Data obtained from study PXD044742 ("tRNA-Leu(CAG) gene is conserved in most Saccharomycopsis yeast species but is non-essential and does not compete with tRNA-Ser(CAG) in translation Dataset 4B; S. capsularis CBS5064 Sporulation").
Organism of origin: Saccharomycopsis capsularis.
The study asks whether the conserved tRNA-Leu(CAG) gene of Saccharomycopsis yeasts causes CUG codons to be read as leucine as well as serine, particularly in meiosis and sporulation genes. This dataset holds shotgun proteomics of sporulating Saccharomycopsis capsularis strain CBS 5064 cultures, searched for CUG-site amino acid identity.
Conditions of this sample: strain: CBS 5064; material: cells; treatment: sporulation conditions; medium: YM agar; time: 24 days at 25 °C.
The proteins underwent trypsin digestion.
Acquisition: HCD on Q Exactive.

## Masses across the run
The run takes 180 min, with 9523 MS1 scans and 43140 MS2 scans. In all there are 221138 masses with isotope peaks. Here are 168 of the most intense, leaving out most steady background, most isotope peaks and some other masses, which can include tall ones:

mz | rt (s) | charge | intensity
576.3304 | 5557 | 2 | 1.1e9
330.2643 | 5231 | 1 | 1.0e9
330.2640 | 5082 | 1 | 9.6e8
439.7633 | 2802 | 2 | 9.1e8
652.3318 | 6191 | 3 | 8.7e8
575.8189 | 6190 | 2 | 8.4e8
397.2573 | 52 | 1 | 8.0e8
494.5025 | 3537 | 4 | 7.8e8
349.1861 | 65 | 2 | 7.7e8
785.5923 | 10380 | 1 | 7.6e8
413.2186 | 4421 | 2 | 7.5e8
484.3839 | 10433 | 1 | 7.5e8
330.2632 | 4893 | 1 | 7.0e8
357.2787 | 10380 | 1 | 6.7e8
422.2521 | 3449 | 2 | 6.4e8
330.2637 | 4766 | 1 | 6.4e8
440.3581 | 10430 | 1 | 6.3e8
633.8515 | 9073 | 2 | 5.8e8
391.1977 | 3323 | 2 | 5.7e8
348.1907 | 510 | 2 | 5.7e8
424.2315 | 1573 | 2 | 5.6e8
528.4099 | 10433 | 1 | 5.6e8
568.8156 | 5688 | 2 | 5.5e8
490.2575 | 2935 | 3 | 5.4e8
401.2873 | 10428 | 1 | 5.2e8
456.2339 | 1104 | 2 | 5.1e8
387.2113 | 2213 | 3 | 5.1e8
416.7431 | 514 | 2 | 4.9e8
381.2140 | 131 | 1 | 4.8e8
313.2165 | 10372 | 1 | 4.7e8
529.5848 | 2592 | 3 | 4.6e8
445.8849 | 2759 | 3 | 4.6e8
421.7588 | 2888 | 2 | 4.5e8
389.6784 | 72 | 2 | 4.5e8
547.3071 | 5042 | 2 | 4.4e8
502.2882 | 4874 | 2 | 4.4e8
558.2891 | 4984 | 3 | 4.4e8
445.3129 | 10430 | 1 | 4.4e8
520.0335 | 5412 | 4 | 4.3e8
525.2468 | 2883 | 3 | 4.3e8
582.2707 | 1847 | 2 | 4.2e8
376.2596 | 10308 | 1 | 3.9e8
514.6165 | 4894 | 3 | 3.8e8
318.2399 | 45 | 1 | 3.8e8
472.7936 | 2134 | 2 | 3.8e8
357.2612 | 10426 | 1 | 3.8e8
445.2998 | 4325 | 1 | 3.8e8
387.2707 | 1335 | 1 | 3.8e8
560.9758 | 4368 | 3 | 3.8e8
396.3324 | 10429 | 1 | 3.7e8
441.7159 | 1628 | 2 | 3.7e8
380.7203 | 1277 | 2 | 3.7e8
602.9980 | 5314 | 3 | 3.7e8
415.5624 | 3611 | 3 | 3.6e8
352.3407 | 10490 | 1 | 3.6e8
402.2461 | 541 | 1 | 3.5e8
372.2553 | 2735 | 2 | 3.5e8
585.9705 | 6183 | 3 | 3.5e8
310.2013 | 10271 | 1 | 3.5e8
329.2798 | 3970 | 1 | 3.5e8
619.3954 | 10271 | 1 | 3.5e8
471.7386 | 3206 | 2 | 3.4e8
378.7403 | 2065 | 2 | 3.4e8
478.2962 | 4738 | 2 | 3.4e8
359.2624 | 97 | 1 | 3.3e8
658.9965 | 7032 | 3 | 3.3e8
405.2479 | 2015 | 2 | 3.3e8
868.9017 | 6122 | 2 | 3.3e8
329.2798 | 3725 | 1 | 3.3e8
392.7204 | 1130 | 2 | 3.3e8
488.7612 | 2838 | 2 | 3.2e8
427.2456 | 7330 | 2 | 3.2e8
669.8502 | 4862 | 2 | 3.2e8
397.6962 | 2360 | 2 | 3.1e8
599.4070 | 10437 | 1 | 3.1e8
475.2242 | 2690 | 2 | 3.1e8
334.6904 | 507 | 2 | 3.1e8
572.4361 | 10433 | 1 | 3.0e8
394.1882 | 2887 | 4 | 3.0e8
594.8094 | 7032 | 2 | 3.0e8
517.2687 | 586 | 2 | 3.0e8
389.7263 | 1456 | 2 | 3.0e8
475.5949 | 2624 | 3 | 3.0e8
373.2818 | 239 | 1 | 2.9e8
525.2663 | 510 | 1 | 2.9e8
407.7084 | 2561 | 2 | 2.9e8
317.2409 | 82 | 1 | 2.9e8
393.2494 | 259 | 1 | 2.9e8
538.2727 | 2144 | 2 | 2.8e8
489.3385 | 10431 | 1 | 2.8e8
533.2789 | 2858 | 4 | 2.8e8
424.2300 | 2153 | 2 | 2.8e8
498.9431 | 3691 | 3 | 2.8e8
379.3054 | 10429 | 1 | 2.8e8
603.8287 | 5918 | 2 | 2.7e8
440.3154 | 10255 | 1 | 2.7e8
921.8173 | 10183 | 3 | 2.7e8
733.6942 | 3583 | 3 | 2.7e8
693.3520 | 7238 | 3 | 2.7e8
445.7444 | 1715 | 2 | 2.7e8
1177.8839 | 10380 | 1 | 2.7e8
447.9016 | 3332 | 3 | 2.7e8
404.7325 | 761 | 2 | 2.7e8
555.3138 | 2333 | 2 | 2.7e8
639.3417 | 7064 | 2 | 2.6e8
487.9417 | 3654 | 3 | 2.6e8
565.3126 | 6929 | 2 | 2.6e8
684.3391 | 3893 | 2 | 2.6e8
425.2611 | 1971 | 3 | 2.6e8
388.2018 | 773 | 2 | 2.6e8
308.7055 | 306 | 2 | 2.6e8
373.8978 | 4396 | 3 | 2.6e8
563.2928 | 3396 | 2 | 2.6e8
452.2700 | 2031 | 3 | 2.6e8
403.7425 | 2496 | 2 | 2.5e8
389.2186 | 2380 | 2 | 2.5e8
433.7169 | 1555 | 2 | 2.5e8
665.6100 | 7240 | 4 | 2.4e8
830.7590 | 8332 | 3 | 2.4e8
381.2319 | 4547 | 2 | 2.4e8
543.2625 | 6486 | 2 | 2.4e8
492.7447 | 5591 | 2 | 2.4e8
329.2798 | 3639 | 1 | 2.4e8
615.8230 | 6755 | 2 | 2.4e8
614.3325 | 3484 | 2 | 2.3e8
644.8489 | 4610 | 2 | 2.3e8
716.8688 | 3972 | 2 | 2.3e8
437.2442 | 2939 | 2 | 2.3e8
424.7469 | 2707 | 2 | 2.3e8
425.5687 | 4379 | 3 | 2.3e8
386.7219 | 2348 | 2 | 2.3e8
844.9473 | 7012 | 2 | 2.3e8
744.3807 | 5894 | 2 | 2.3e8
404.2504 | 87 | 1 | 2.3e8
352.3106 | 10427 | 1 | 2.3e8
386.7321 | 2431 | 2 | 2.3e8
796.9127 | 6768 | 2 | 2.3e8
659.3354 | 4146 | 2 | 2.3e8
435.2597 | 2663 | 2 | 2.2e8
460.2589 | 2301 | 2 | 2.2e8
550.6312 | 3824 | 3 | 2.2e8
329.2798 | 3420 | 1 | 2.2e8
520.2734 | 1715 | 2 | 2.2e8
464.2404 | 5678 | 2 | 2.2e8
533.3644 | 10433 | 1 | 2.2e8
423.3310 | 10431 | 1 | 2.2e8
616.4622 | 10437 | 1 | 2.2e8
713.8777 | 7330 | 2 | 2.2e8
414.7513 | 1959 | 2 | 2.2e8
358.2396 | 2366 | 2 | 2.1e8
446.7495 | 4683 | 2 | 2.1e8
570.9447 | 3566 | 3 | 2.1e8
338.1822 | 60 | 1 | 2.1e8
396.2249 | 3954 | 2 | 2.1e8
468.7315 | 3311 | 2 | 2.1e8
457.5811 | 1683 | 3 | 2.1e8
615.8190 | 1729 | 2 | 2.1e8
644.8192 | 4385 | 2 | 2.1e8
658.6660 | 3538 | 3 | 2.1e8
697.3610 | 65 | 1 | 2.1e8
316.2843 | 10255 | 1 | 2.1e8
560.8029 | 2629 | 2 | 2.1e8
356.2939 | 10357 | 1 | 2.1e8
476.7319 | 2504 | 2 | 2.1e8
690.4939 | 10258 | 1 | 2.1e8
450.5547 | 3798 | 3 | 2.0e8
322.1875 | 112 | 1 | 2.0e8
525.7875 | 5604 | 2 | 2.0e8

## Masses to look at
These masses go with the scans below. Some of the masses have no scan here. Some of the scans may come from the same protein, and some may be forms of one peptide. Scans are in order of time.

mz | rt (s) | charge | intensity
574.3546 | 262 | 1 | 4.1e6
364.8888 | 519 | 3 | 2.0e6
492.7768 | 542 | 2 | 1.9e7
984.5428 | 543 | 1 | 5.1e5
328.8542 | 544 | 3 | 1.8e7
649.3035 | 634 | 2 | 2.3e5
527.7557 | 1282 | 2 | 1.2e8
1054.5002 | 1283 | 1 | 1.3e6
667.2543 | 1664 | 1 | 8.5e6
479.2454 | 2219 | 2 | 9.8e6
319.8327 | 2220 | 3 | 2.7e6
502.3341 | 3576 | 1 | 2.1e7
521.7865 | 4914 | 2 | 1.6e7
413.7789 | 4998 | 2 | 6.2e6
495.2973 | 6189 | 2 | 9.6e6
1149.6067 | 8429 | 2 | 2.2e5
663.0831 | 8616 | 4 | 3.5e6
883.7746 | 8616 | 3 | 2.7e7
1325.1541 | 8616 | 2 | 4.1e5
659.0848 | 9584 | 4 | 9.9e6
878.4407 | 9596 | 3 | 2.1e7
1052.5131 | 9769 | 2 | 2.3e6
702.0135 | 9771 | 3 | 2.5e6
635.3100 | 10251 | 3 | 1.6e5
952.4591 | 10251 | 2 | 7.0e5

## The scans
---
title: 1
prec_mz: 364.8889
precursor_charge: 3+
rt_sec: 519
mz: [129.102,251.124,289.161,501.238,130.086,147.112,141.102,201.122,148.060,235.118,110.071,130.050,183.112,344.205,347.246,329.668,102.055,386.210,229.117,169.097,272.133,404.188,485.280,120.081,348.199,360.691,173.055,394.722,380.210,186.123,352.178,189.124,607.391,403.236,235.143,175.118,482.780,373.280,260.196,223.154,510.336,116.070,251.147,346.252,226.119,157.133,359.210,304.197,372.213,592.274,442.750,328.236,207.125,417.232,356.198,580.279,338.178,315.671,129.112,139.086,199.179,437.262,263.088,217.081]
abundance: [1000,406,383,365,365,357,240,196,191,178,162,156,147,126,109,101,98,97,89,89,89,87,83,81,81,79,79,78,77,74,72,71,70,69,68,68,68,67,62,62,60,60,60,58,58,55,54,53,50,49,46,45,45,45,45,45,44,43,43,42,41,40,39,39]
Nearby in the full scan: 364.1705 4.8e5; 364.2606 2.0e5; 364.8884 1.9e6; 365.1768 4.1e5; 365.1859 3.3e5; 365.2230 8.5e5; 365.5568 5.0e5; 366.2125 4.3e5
Assigned peaks: immonium H 110.071; y1-H2O 129.102; y1-NH3 130.086; y1 147.112; b2-NH3 169.097; b2 186.123; y2 260.196; y5++ 304.197; internal PHL 348.199; b6-NH3++ 352.178; precursor-NH3+++ 359.210; b6++ 360.691; y3 373.280; b7++ 417.232; y8++ 482.780; y4 510.336; y5 607.391
Best candidate: KGDK[+57.0215]PHLLK
Confidence: tentative
Alternatives: K[+57.0215]GDKPHLLK [doubtful]; KGD[+57.0215]KPHLLK [doubtful]
Positional isomers that this scan does not fully resolve.
Protein: 60S ribosomal protein L6 (DASC09_002280, A0AAV5QDS6, Saccharomycopsis crataegensis), if the peptide is right

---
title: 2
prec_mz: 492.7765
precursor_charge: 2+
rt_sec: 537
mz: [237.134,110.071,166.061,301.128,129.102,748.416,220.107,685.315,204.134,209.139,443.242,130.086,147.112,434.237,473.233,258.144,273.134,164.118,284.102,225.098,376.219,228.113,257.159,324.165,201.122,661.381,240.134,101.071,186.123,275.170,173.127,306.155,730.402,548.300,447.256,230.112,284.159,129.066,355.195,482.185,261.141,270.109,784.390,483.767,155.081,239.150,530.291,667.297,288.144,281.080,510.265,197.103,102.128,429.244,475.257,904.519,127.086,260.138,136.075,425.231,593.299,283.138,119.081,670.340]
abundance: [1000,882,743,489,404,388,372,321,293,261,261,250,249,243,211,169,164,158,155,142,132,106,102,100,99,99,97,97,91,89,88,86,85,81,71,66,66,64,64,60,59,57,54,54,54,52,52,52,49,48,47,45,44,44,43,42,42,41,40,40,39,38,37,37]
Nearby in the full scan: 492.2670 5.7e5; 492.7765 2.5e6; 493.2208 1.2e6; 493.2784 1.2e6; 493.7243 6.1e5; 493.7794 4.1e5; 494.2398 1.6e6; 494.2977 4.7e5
Assigned peaks: immonium Q 101.071; immonium H 110.071; y1-H2O 129.102; y1-NH3 130.086; y1 147.112; internal SI-CO 173.127; internal HS-CO 197.103; internal SI 201.122; a2 209.139; internal HS 225.098; internal TQ 230.112; b2 237.134; y2-H2O 257.159; y2-NH3 258.144; y2 275.170; b3-H2O 306.155; b3 324.165; y3 376.219; y4-H2O 429.244; y8-H2O++ 434.237; y8++ 443.242; y4 447.256; precursor-H2O++ 483.767; y5-H2O 530.291; y5 548.300; y6 661.381; y7-H2O 730.402; y7 748.416
Best candidate: VHSITATQK
Confidence: confident
Alternatives: none
Protein: Glyceraldehyde-3-phosphate dehydrogenase (DASC09_001690, A0AAV5QDP2, Saccharomycopsis crataegensis)

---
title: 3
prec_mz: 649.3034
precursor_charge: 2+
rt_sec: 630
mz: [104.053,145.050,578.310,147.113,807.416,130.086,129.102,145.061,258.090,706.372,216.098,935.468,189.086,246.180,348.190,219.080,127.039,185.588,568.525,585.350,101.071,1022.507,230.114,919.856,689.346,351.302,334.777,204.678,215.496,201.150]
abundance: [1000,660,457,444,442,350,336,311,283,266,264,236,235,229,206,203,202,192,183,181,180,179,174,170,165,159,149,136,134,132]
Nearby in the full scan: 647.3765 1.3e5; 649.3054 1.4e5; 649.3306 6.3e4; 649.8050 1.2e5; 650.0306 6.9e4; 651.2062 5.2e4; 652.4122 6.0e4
Assigned peaks: immonium Q 101.071; immonium M 104.053; y1-H2O 129.102; y1-NH3 130.086; b2 145.061; y1 147.113; internal ST 189.086; internal SQ 216.098; internal SM 219.080; internal QT 230.114; y2 246.180; b3-H2O 258.090; y6 578.310; y7-NH3 689.346; y7 706.372; y8 807.416; y9 935.468; y10 1022.507
Best candidate: GSMSQTQSGSTVK
Confidence: confident
Alternatives: none
Protein: Protease 1 (P15636, Achromobacter lyticus), a common contaminant

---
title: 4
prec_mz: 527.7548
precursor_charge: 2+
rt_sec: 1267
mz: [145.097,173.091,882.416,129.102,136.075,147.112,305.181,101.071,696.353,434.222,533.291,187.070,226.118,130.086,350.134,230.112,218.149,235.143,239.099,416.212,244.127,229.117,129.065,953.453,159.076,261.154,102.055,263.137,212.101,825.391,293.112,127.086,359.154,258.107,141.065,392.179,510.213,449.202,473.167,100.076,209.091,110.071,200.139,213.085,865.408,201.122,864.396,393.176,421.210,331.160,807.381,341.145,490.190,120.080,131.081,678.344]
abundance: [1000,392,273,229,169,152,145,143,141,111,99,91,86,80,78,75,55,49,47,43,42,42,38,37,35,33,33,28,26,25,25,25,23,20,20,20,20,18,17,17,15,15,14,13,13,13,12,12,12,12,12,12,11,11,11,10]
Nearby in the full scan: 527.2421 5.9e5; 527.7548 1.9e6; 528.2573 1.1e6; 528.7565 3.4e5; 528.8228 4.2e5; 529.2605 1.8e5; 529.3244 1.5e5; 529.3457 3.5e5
Assigned peaks: internal AG-CO 101.071; immonium E 102.055; internal AG 129.065; y1-H2O 129.102; y1-NH3 130.086; internal SA-CO 131.081; immonium Y 136.075; internal SA-H2O 141.065; a2 145.097; y1 147.112; internal SA 159.076; b2 173.091; internal GE 187.070; y2-H2O 200.139; y2-NH3 201.122; b3-H2O 212.101; y2 218.149; internal VE 229.117; b3 230.112; internal YV-CO 235.143; internal AGE 258.107; internal YV 263.137; internal EY 293.112; y3 305.181; a4 331.160; b4-H2O 341.145; internal GEY 350.134; b4 359.154; internal EYV 392.179; y4-H2O 416.212; y4 434.222; internal GEYV 449.202; y5 533.291; y6-H2O 678.344; y6 696.353; y7-H2O 807.381; y7 825.391; y8 882.416; y9 953.453
Best candidate: TAGEYVESAK
Confidence: confident
Alternatives: none
Protein: Lipid-binding protein (DASC09_025820, A0AAV5QL26, Saccharomycopsis crataegensis)

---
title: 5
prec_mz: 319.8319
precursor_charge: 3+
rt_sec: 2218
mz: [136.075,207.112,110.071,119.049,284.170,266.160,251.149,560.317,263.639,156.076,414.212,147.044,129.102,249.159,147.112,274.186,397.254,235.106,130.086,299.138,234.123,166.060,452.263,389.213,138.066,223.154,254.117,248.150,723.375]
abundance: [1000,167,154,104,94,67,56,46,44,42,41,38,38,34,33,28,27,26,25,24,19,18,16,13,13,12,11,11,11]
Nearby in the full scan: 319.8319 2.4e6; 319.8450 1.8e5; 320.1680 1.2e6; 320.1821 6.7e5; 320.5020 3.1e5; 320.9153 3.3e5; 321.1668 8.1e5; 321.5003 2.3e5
Assigned peaks: immonium H 110.071; y1-H2O 129.102; y1-NH3 130.086; immonium Y 136.075; y1 147.112; a2 207.112; internal LH-CO 223.154; b2 235.106; internal LH 251.149; y2-H2O 266.160; y2 284.170; y3 397.254; internal YLH 414.212; y4 560.317; y5 723.375
Best candidate: YAYYLHK
Confidence: confident
Alternatives: none
Protein: Dipeptidyl peptidase 3 (DASC09_004660, A0AAV5QEH5, Saccharomycopsis crataegensis)

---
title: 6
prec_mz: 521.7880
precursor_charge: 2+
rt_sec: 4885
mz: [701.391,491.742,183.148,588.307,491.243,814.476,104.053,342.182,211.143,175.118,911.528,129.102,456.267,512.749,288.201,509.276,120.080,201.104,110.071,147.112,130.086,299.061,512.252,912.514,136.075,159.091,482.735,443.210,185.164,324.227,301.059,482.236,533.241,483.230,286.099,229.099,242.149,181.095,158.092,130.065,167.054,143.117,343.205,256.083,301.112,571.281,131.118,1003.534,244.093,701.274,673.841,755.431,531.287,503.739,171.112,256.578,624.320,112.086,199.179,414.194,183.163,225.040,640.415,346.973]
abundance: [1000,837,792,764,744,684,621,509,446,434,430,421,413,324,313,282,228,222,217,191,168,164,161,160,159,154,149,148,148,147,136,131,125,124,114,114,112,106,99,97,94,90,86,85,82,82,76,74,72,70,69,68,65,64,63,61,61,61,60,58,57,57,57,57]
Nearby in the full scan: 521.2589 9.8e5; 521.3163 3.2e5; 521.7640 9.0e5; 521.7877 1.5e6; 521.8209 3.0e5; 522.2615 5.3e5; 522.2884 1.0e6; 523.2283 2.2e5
Assigned peaks: immonium M 104.053; immonium R-NH3 112.086; internal LG-CO 143.117; y1-NH3 158.092; internal LG 171.112; y1 175.118; internal PL-CO 183.148; a2 201.104; internal PL 211.143; b2 229.099; internal NE 244.093; y2 288.201; internal GNE 301.112; internal PLL 324.227; b3 342.182; internal LGNE 414.194; y8++ 456.267; y4 531.287; y5-NH3 571.281; y5 588.307; y6 701.391; y7 814.476; y8 911.528
Best candidate: MPLLGNEIR
Confidence: confident
Alternatives: none
Protein: Guanine nucleotide exchange factor (DASC09_038700, A0AAV5QQH0, Saccharomycopsis crataegensis)

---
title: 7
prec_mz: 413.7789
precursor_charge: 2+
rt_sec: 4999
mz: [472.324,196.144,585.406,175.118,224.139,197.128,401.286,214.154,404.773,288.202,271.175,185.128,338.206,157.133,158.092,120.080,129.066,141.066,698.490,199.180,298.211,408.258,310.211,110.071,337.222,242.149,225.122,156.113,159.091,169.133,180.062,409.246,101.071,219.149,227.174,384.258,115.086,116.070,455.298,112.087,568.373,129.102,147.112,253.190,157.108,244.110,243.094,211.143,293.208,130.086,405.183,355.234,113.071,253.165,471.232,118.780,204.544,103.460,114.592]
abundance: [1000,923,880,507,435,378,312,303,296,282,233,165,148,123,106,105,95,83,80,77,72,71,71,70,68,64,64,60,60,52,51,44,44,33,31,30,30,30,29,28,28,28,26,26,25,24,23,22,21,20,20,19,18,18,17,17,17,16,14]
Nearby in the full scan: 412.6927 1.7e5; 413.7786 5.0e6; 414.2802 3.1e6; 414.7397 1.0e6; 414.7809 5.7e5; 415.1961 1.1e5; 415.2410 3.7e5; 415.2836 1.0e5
Assigned peaks: a1 101.071; immonium R-NH3 112.087; y1-H2O 157.108; internal IA-CO 157.133; y1-NH3 158.092; y1 175.118; internal IA 185.128; internal LI-CO 199.180; a2 214.154; b2-H2O 224.139; b2-NH3 225.122; internal LI 227.174; b2 242.149; y2-NH3 271.175; y2 288.202; y5++ 293.208; internal LIA 298.211; b3-H2O 337.222; b3-NH3 338.206; b3 355.234; y3-NH3 384.258; y3 401.286; precursor-H2O++ 404.773; b4-H2O 408.258; b4-NH3 409.246; y4-NH3 455.298; y4 472.324; y5 585.406; y6 698.490
Best candidate: QLIAILR
Confidence: confident
Alternatives: none
Protein: Monothiol glutaredoxin (DASC09_064200, A0AAV5QX73, Saccharomycopsis crataegensis)

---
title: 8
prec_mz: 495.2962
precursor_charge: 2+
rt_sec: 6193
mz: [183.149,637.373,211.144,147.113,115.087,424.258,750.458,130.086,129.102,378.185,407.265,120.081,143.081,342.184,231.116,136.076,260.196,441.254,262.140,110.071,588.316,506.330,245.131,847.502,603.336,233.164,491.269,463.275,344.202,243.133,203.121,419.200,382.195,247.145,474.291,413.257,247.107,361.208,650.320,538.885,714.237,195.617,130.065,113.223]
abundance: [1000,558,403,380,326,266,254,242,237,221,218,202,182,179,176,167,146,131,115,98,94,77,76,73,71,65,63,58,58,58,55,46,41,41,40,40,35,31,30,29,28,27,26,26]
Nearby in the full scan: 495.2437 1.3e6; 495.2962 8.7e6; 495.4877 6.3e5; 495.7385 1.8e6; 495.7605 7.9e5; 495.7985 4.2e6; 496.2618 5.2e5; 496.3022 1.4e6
Assigned peaks: a2 115.087; immonium F 120.081; y1-H2O 129.102; y1-NH3 130.086; b2 143.081; y1 147.113; internal PI-CO 183.149; internal MV-CO 203.121; internal PI 211.144; internal MV 231.116; internal IM 245.131; internal VF 247.145; y2 260.196; internal PIM 342.184; internal IMV 344.202; internal MVF 378.185; y3 407.265; y7++ 424.258; internal PIMV 441.254; internal IMVF 491.269; y4 506.330; internal PIMVF 588.316; y5 637.373; y6 750.458; y7 847.502
Best candidate: AAPIMVFIK
Confidence: confident
Alternatives: none
Protein: Monothiol glutaredoxin (DASC09_064200, A0AAV5QX73, Saccharomycopsis crataegensis)

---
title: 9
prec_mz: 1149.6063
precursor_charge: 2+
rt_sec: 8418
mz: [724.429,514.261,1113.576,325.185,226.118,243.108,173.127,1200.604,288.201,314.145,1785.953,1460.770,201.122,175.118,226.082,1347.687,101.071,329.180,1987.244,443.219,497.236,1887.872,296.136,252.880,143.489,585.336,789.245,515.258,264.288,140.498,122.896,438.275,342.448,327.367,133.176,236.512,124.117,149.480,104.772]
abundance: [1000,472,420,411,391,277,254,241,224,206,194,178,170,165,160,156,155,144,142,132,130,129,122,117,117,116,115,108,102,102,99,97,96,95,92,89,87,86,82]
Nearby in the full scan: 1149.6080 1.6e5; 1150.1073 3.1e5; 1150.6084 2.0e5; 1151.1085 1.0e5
Assigned peaks: immonium Q 101.071; a2 173.127; y1 175.118; b2 201.122; internal PQ 226.118; internal QN 243.108; y2 288.201; internal QNA 314.145; internal PQV 325.185; b3 329.180; b4 443.219; b5-NH3 497.236; b5 514.261; internal PQVLF 585.336; y6 724.429; y9 1113.576; y10 1200.604; y11 1347.687; y12 1460.770
Best candidate: SIQNAPQVLFSPYEPPLELR
Confidence: confident
Alternatives: none
Protein: Arp2/3 complex 34 kDa subunit (DASC09_014100, A0AAV5QI73, Saccharomycopsis crataegensis)

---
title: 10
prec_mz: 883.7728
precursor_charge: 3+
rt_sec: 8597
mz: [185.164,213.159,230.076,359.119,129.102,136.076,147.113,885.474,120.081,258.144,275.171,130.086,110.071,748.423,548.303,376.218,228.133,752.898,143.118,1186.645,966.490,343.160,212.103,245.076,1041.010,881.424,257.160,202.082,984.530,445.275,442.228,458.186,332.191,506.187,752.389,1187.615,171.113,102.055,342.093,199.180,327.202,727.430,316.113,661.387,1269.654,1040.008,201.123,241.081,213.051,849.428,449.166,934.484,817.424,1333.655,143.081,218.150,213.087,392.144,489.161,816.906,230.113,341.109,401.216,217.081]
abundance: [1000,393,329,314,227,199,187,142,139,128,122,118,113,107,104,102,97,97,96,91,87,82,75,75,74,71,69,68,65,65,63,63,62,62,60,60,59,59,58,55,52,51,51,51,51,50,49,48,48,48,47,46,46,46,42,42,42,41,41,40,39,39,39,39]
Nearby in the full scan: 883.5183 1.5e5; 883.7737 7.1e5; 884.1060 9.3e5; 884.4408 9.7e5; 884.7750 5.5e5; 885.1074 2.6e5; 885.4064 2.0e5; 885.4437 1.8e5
Compared with scan 2, the neutral mass is about 1664.76 Da heavier. Recurring here: that scan's y1, y2, y3, y5, y6 and y7.
Assigned peaks: immonium E 102.055; immonium H 110.071; immonium F 120.081; y1-H2O 129.102; y1-NH3 130.086; internal GI-CO 143.118; y1 147.113; internal GI 171.113; a2 185.164; internal TV 201.123; internal ND-CO 202.082; internal TQ-H2O 212.103; b2 213.159; internal DE-CO 217.081; internal IN 228.133; internal ND 230.076; internal TQ 230.113; internal DE 245.076; y2-H2O 257.160; y2-NH3 258.144; y2 275.171; internal EEG 316.113; b3 327.202; internal NDE-H2O 341.109; internal IND 343.160; internal NDE 359.119; y3 376.218; internal DEF 392.144; b4 442.228; internal DEFG 449.166; internal NDEF 506.187; y5 548.303; y6 661.387; y7 748.423; y14++ 752.389; y15++ 816.906; y16++ 881.424; y8 885.474; y18-CH4SO++ 934.484; y18++ 966.490; y9 984.530; y19++ 1040.008; y11 1186.645; y12 1333.655
Best candidate: VINDEFGIEEGLM[+15.9949]TTVHSITATQK
Confidence: confident
Alternatives: none
Protein: Glyceraldehyde-3-phosphate dehydrogenase (DASC09_001690, A0AAV5QDP2, Saccharomycopsis crataegensis)

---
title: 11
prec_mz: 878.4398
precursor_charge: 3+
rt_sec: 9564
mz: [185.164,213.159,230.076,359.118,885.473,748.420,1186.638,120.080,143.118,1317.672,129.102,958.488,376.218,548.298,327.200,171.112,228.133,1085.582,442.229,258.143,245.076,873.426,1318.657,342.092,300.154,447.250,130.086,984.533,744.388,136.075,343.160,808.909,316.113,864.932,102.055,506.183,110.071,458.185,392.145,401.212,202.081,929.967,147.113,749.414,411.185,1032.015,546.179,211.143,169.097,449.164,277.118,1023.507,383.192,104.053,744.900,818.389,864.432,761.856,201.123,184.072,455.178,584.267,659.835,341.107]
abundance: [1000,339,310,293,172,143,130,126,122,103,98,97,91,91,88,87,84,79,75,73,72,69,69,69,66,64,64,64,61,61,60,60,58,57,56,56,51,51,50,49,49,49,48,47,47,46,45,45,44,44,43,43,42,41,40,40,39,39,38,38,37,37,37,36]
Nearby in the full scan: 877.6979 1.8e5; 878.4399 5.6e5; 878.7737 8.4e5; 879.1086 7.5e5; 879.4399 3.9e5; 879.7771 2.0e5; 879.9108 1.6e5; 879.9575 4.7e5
Compared with scan 10, the neutral mass is about 16.00 Da lighter. The peaks in common include that scan's b4, y1, y3, y5, y7, y8, y9 and y11. Moved by the same mass, divided by the ion's charge: that scan's y12 to 1317.672, y14++ to 744.388, y15++ to 808.909, y16++ to 873.426, y18++ to 958.488.
Assigned peaks: immonium E 102.055; immonium M 104.053; immonium H 110.071; immonium F 120.080; y1-H2O 129.102; y1-NH3 130.086; internal GI-CO 143.118; y1 147.113; internal GI 171.112; a2 185.164; internal TV 201.123; internal ND-CO 202.081; b2 213.159; internal IN 228.133; internal ND 230.076; internal DE 245.076; y2-NH3 258.143; internal EF 277.118; internal GIE 300.154; internal EEG 316.113; b3 327.200; internal NDE-H2O 341.107; internal IND 343.160; internal NDE 359.118; y3 376.218; internal DEF 392.145; b4 442.229; y4 447.250; internal DEFG 449.164; internal NDEF 506.183; y5 548.298; y14++ 744.388; y7 748.420; y15++ 808.909; y16-H2O++ 864.432; y16-NH3++ 864.932; y16++ 873.426; y8 885.473; y17++ 929.967; y18++ 958.488; y9 984.533; y19-NH3++ 1023.507; y19++ 1032.015; y10 1085.582; y11 1186.638; y12 1317.672
Best candidate: VINDEFGIEEGLMTTVHSITATQK
Confidence: confident
Alternatives: none
Protein: Glyceraldehyde-3-phosphate dehydrogenase (DASC09_001690, A0AAV5QDP2, Saccharomycopsis crataegensis)

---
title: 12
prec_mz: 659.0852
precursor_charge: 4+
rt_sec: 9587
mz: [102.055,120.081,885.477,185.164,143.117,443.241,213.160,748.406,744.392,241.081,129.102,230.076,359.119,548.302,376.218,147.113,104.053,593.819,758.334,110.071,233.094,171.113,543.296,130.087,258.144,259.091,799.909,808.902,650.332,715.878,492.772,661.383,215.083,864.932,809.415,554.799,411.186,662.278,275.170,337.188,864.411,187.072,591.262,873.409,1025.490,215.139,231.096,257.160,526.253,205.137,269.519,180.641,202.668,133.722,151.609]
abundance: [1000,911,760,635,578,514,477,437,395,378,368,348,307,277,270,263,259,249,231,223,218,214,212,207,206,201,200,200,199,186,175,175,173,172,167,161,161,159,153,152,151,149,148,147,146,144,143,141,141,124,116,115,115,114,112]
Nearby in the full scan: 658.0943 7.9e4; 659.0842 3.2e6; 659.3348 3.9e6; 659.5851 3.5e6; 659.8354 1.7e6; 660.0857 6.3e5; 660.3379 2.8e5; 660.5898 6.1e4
The same neutral mass as scan 11, in a different charge state and at about the same time. Shared peaks include that scan's b2, y1, y3, y5, y7, y8, y14++ and y15++.
Assigned peaks: immonium E 102.055; immonium M 104.053; immonium H 110.071; immonium F 120.081; y1-H2O 129.102; y1-NH3 130.087; internal GI-CO 143.117; y1 147.113; internal GI 171.113; a2 185.164; internal EG 187.072; b2 213.160; internal MT-H2O 215.083; internal IT 215.139; internal ND 230.076; internal EE-CO 231.096; internal MT 233.094; internal EE-H2O 241.081; y2-H2O 257.160; y2-NH3 258.144; internal EE 259.091; y2 275.170; internal NDE 359.119; y3 376.218; y8++ 443.241; y9++ 492.772; y10++ 543.296; y5 548.302; y11++ 593.819; y12-H2O++ 650.332; y6 661.383; y13++ 715.878; y14++ 744.392; y7 748.406; b7-NH3 758.334; y15-H2O++ 799.909; y15++ 808.902; y16-NH3++ 864.932; y8 885.477
Best candidate: VINDEFGIEEGLMTTVHSITATQK
Confidence: confident
Alternatives: none
Protein: Glyceraldehyde-3-phosphate dehydrogenase (DASC09_001690, A0AAV5QDP2, Saccharomycopsis crataegensis)

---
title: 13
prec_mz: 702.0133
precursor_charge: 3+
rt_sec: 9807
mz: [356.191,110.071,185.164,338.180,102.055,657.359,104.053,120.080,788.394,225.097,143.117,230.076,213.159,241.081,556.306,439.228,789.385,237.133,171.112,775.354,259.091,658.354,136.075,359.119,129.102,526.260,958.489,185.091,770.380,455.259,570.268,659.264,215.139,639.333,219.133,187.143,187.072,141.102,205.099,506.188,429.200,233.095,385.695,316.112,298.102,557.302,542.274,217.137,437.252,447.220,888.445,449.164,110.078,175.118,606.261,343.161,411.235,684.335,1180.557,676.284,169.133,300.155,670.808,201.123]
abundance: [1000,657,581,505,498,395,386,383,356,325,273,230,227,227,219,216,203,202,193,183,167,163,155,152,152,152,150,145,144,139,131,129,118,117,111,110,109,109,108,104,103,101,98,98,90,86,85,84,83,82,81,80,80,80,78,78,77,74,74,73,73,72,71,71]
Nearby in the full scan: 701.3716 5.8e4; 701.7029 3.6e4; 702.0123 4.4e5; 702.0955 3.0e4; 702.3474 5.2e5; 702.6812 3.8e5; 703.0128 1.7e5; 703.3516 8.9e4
Against scan 11, the neutral mass is about 529.28 Da lighter. The peaks in common include that scan's b2. Moved by the same mass: scan 11's y8 to 356.191 (y3 here), y9 to 455.259 (y4 here), y10 to 556.306 (y5 here), y11 to 657.359 (y6 here), y12 to 788.394 (y7 here).
Assigned peaks: immonium E 102.055; immonium M 104.053; immonium H 110.071; immonium F 120.080; internal GI-CO 143.117; internal GI 171.112; a2 185.164; internal EG 187.072; y2-H2O 201.123; internal MT-CO 205.099; b2 213.159; y2 219.133; internal HS 225.097; internal ND 230.076; internal MT 233.095; internal VH 237.133; internal EE-H2O 241.081; internal EE 259.091; internal EEG-H2O 298.102; internal GIE 300.155; internal EEG 316.112; y3-H2O 338.180; internal IND 343.161; y3 356.191; internal NDE 359.119; y7-H2O++ 385.695; y4-H2O 437.252; internal TTVH 439.228; internal EFGI 447.220; internal DEFG 449.164; y4 455.259; internal NDEF 506.188; y5 556.306; y6 657.359; y7-H2O 770.380; b7 775.354; y7 788.394; b8 888.445; y9 958.489
Best candidate: VINDEFGIEEGLMTTVHSI
Confidence: confident
Alternatives: none
Protein: Glyceraldehyde-3-phosphate dehydrogenase (DASC09_001690, A0AAV5QDP2, Saccharomycopsis crataegensis)

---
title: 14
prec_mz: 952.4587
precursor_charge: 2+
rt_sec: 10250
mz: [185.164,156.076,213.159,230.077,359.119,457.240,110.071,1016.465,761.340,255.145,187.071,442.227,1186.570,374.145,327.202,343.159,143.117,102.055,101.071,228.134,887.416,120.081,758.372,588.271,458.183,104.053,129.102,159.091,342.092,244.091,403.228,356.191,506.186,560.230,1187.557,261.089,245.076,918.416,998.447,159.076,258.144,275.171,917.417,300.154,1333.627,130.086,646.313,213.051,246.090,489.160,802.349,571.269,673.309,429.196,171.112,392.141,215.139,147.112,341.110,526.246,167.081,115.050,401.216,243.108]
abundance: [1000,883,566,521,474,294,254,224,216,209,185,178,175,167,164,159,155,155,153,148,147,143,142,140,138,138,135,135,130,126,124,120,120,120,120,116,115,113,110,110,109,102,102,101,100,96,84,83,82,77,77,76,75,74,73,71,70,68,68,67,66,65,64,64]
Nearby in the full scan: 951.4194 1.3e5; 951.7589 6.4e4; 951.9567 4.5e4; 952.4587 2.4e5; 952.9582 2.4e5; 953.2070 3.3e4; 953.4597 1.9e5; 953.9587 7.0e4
Relative to scan 13, this peptide measures about 200.12 Da lighter. Shared peaks include scan 13's b2. Moved by the same mass: that scan's y3 to 156.076 (y1 here), y4 to 255.145 (y2 here), y5 to 356.191 (y3 here), y6 to 457.240 (y4 here), y7 to 588.271 (y5 here).
Assigned peaks: immonium E 102.055; immonium M 104.053; immonium H 110.071; immonium F 120.081; internal GI-CO 143.117; y1 156.076; internal EG-CO 159.076; internal GI 171.112; a2 185.164; internal EG 187.071; b2 213.159; internal IN 228.134; internal ND 230.077; internal DE 245.076; y2 255.145; internal GIE 300.154; b3 327.202; internal NDE-H2O 341.110; internal IND 343.159; y3 356.191; internal NDE 359.119; internal DEF 392.141; internal GIEE 429.196; b4 442.227; y4 457.240; internal NDEF 506.186; b5 571.269; y5 588.271; y7 758.372; y8 887.416; y9-H2O 998.447; y9 1016.465; y11 1186.570; y12 1333.627
Best candidate: VINDEFGIEEGLMTTVH
Confidence: confident
Alternatives: none
Protein: Glyceraldehyde-3-phosphate dehydrogenase (DASC09_001690, A0AAV5QDP2, Saccharomycopsis crataegensis)

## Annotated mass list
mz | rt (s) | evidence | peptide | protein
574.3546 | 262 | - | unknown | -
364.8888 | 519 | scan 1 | KGDK[+57.0215]PHLLK (uncertain) | 60S ribosomal protein L6 (A0AAV5QDS6), if the peptide is right
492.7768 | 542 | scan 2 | VHSITATQK | Glyceraldehyde-3-phosphate dehydrogenase (A0AAV5QDP2)
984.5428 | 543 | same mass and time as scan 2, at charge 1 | VHSITATQK | Glyceraldehyde-3-phosphate dehydrogenase (A0AAV5QDP2)
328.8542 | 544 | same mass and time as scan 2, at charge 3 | VHSITATQK | Glyceraldehyde-3-phosphate dehydrogenase (A0AAV5QDP2)
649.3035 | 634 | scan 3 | GSMSQTQSGSTVK | Protease 1 (P15636) of Achromobacter lyticus, a contaminant
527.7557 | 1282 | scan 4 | TAGEYVESAK | Lipid-binding protein (A0AAV5QL26)
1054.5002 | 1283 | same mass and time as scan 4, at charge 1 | TAGEYVESAK | Lipid-binding protein (A0AAV5QL26)
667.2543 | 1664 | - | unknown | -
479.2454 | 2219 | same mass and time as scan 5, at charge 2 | YAYYLHK | Dipeptidyl peptidase 3 (A0AAV5QEH5)
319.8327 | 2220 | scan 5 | YAYYLHK | Dipeptidyl peptidase 3 (A0AAV5QEH5)
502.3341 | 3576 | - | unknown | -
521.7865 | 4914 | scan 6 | MPLLGNEIR | Guanine nucleotide exchange factor (A0AAV5QQH0)
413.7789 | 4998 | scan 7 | QLIAILR | Monothiol glutaredoxin (A0AAV5QX73)
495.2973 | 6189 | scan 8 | AAPIMVFIK | Monothiol glutaredoxin (A0AAV5QX73)
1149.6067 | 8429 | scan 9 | SIQNAPQVLFSPYEPPLELR | Arp2/3 complex 34 kDa subunit (A0AAV5QI73)
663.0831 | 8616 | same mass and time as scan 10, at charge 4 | VINDEFGIEEGLM[+15.9949]TTVHSITATQK | Glyceraldehyde-3-phosphate dehydrogenase (A0AAV5QDP2)
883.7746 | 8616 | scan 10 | VINDEFGIEEGLM[+15.9949]TTVHSITATQK | Glyceraldehyde-3-phosphate dehydrogenase (A0AAV5QDP2)
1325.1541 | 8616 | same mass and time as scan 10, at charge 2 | VINDEFGIEEGLM[+15.9949]TTVHSITATQK | Glyceraldehyde-3-phosphate dehydrogenase (A0AAV5QDP2)
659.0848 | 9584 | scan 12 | VINDEFGIEEGLMTTVHSITATQK | Glyceraldehyde-3-phosphate dehydrogenase (A0AAV5QDP2)
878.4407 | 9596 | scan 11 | VINDEFGIEEGLMTTVHSITATQK | Glyceraldehyde-3-phosphate dehydrogenase (A0AAV5QDP2)
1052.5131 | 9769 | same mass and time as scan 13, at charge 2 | VINDEFGIEEGLMTTVHSI | Glyceraldehyde-3-phosphate dehydrogenase (A0AAV5QDP2)
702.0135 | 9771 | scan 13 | VINDEFGIEEGLMTTVHSI | Glyceraldehyde-3-phosphate dehydrogenase (A0AAV5QDP2)
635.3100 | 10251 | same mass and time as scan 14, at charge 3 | VINDEFGIEEGLMTTVH | Glyceraldehyde-3-phosphate dehydrogenase (A0AAV5QDP2)
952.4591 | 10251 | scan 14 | VINDEFGIEEGLMTTVH | Glyceraldehyde-3-phosphate dehydrogenase (A0AAV5QDP2)

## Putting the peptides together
- Scans 2, 10, 11, 12, 13 and 14: 4 peptides of Glyceraldehyde-3-phosphate dehydrogenase (DASC09_001690, A0AAV5QDP2, Saccharomycopsis crataegensis). These scans cover residues 160-183 of its 331 residues.
- Scans 7 and 8: 2 peptides of Monothiol glutaredoxin (DASC09_064200, A0AAV5QX73, Saccharomycopsis crataegensis). These scans cover residues 169-177 and 190-196 of its 259 residues.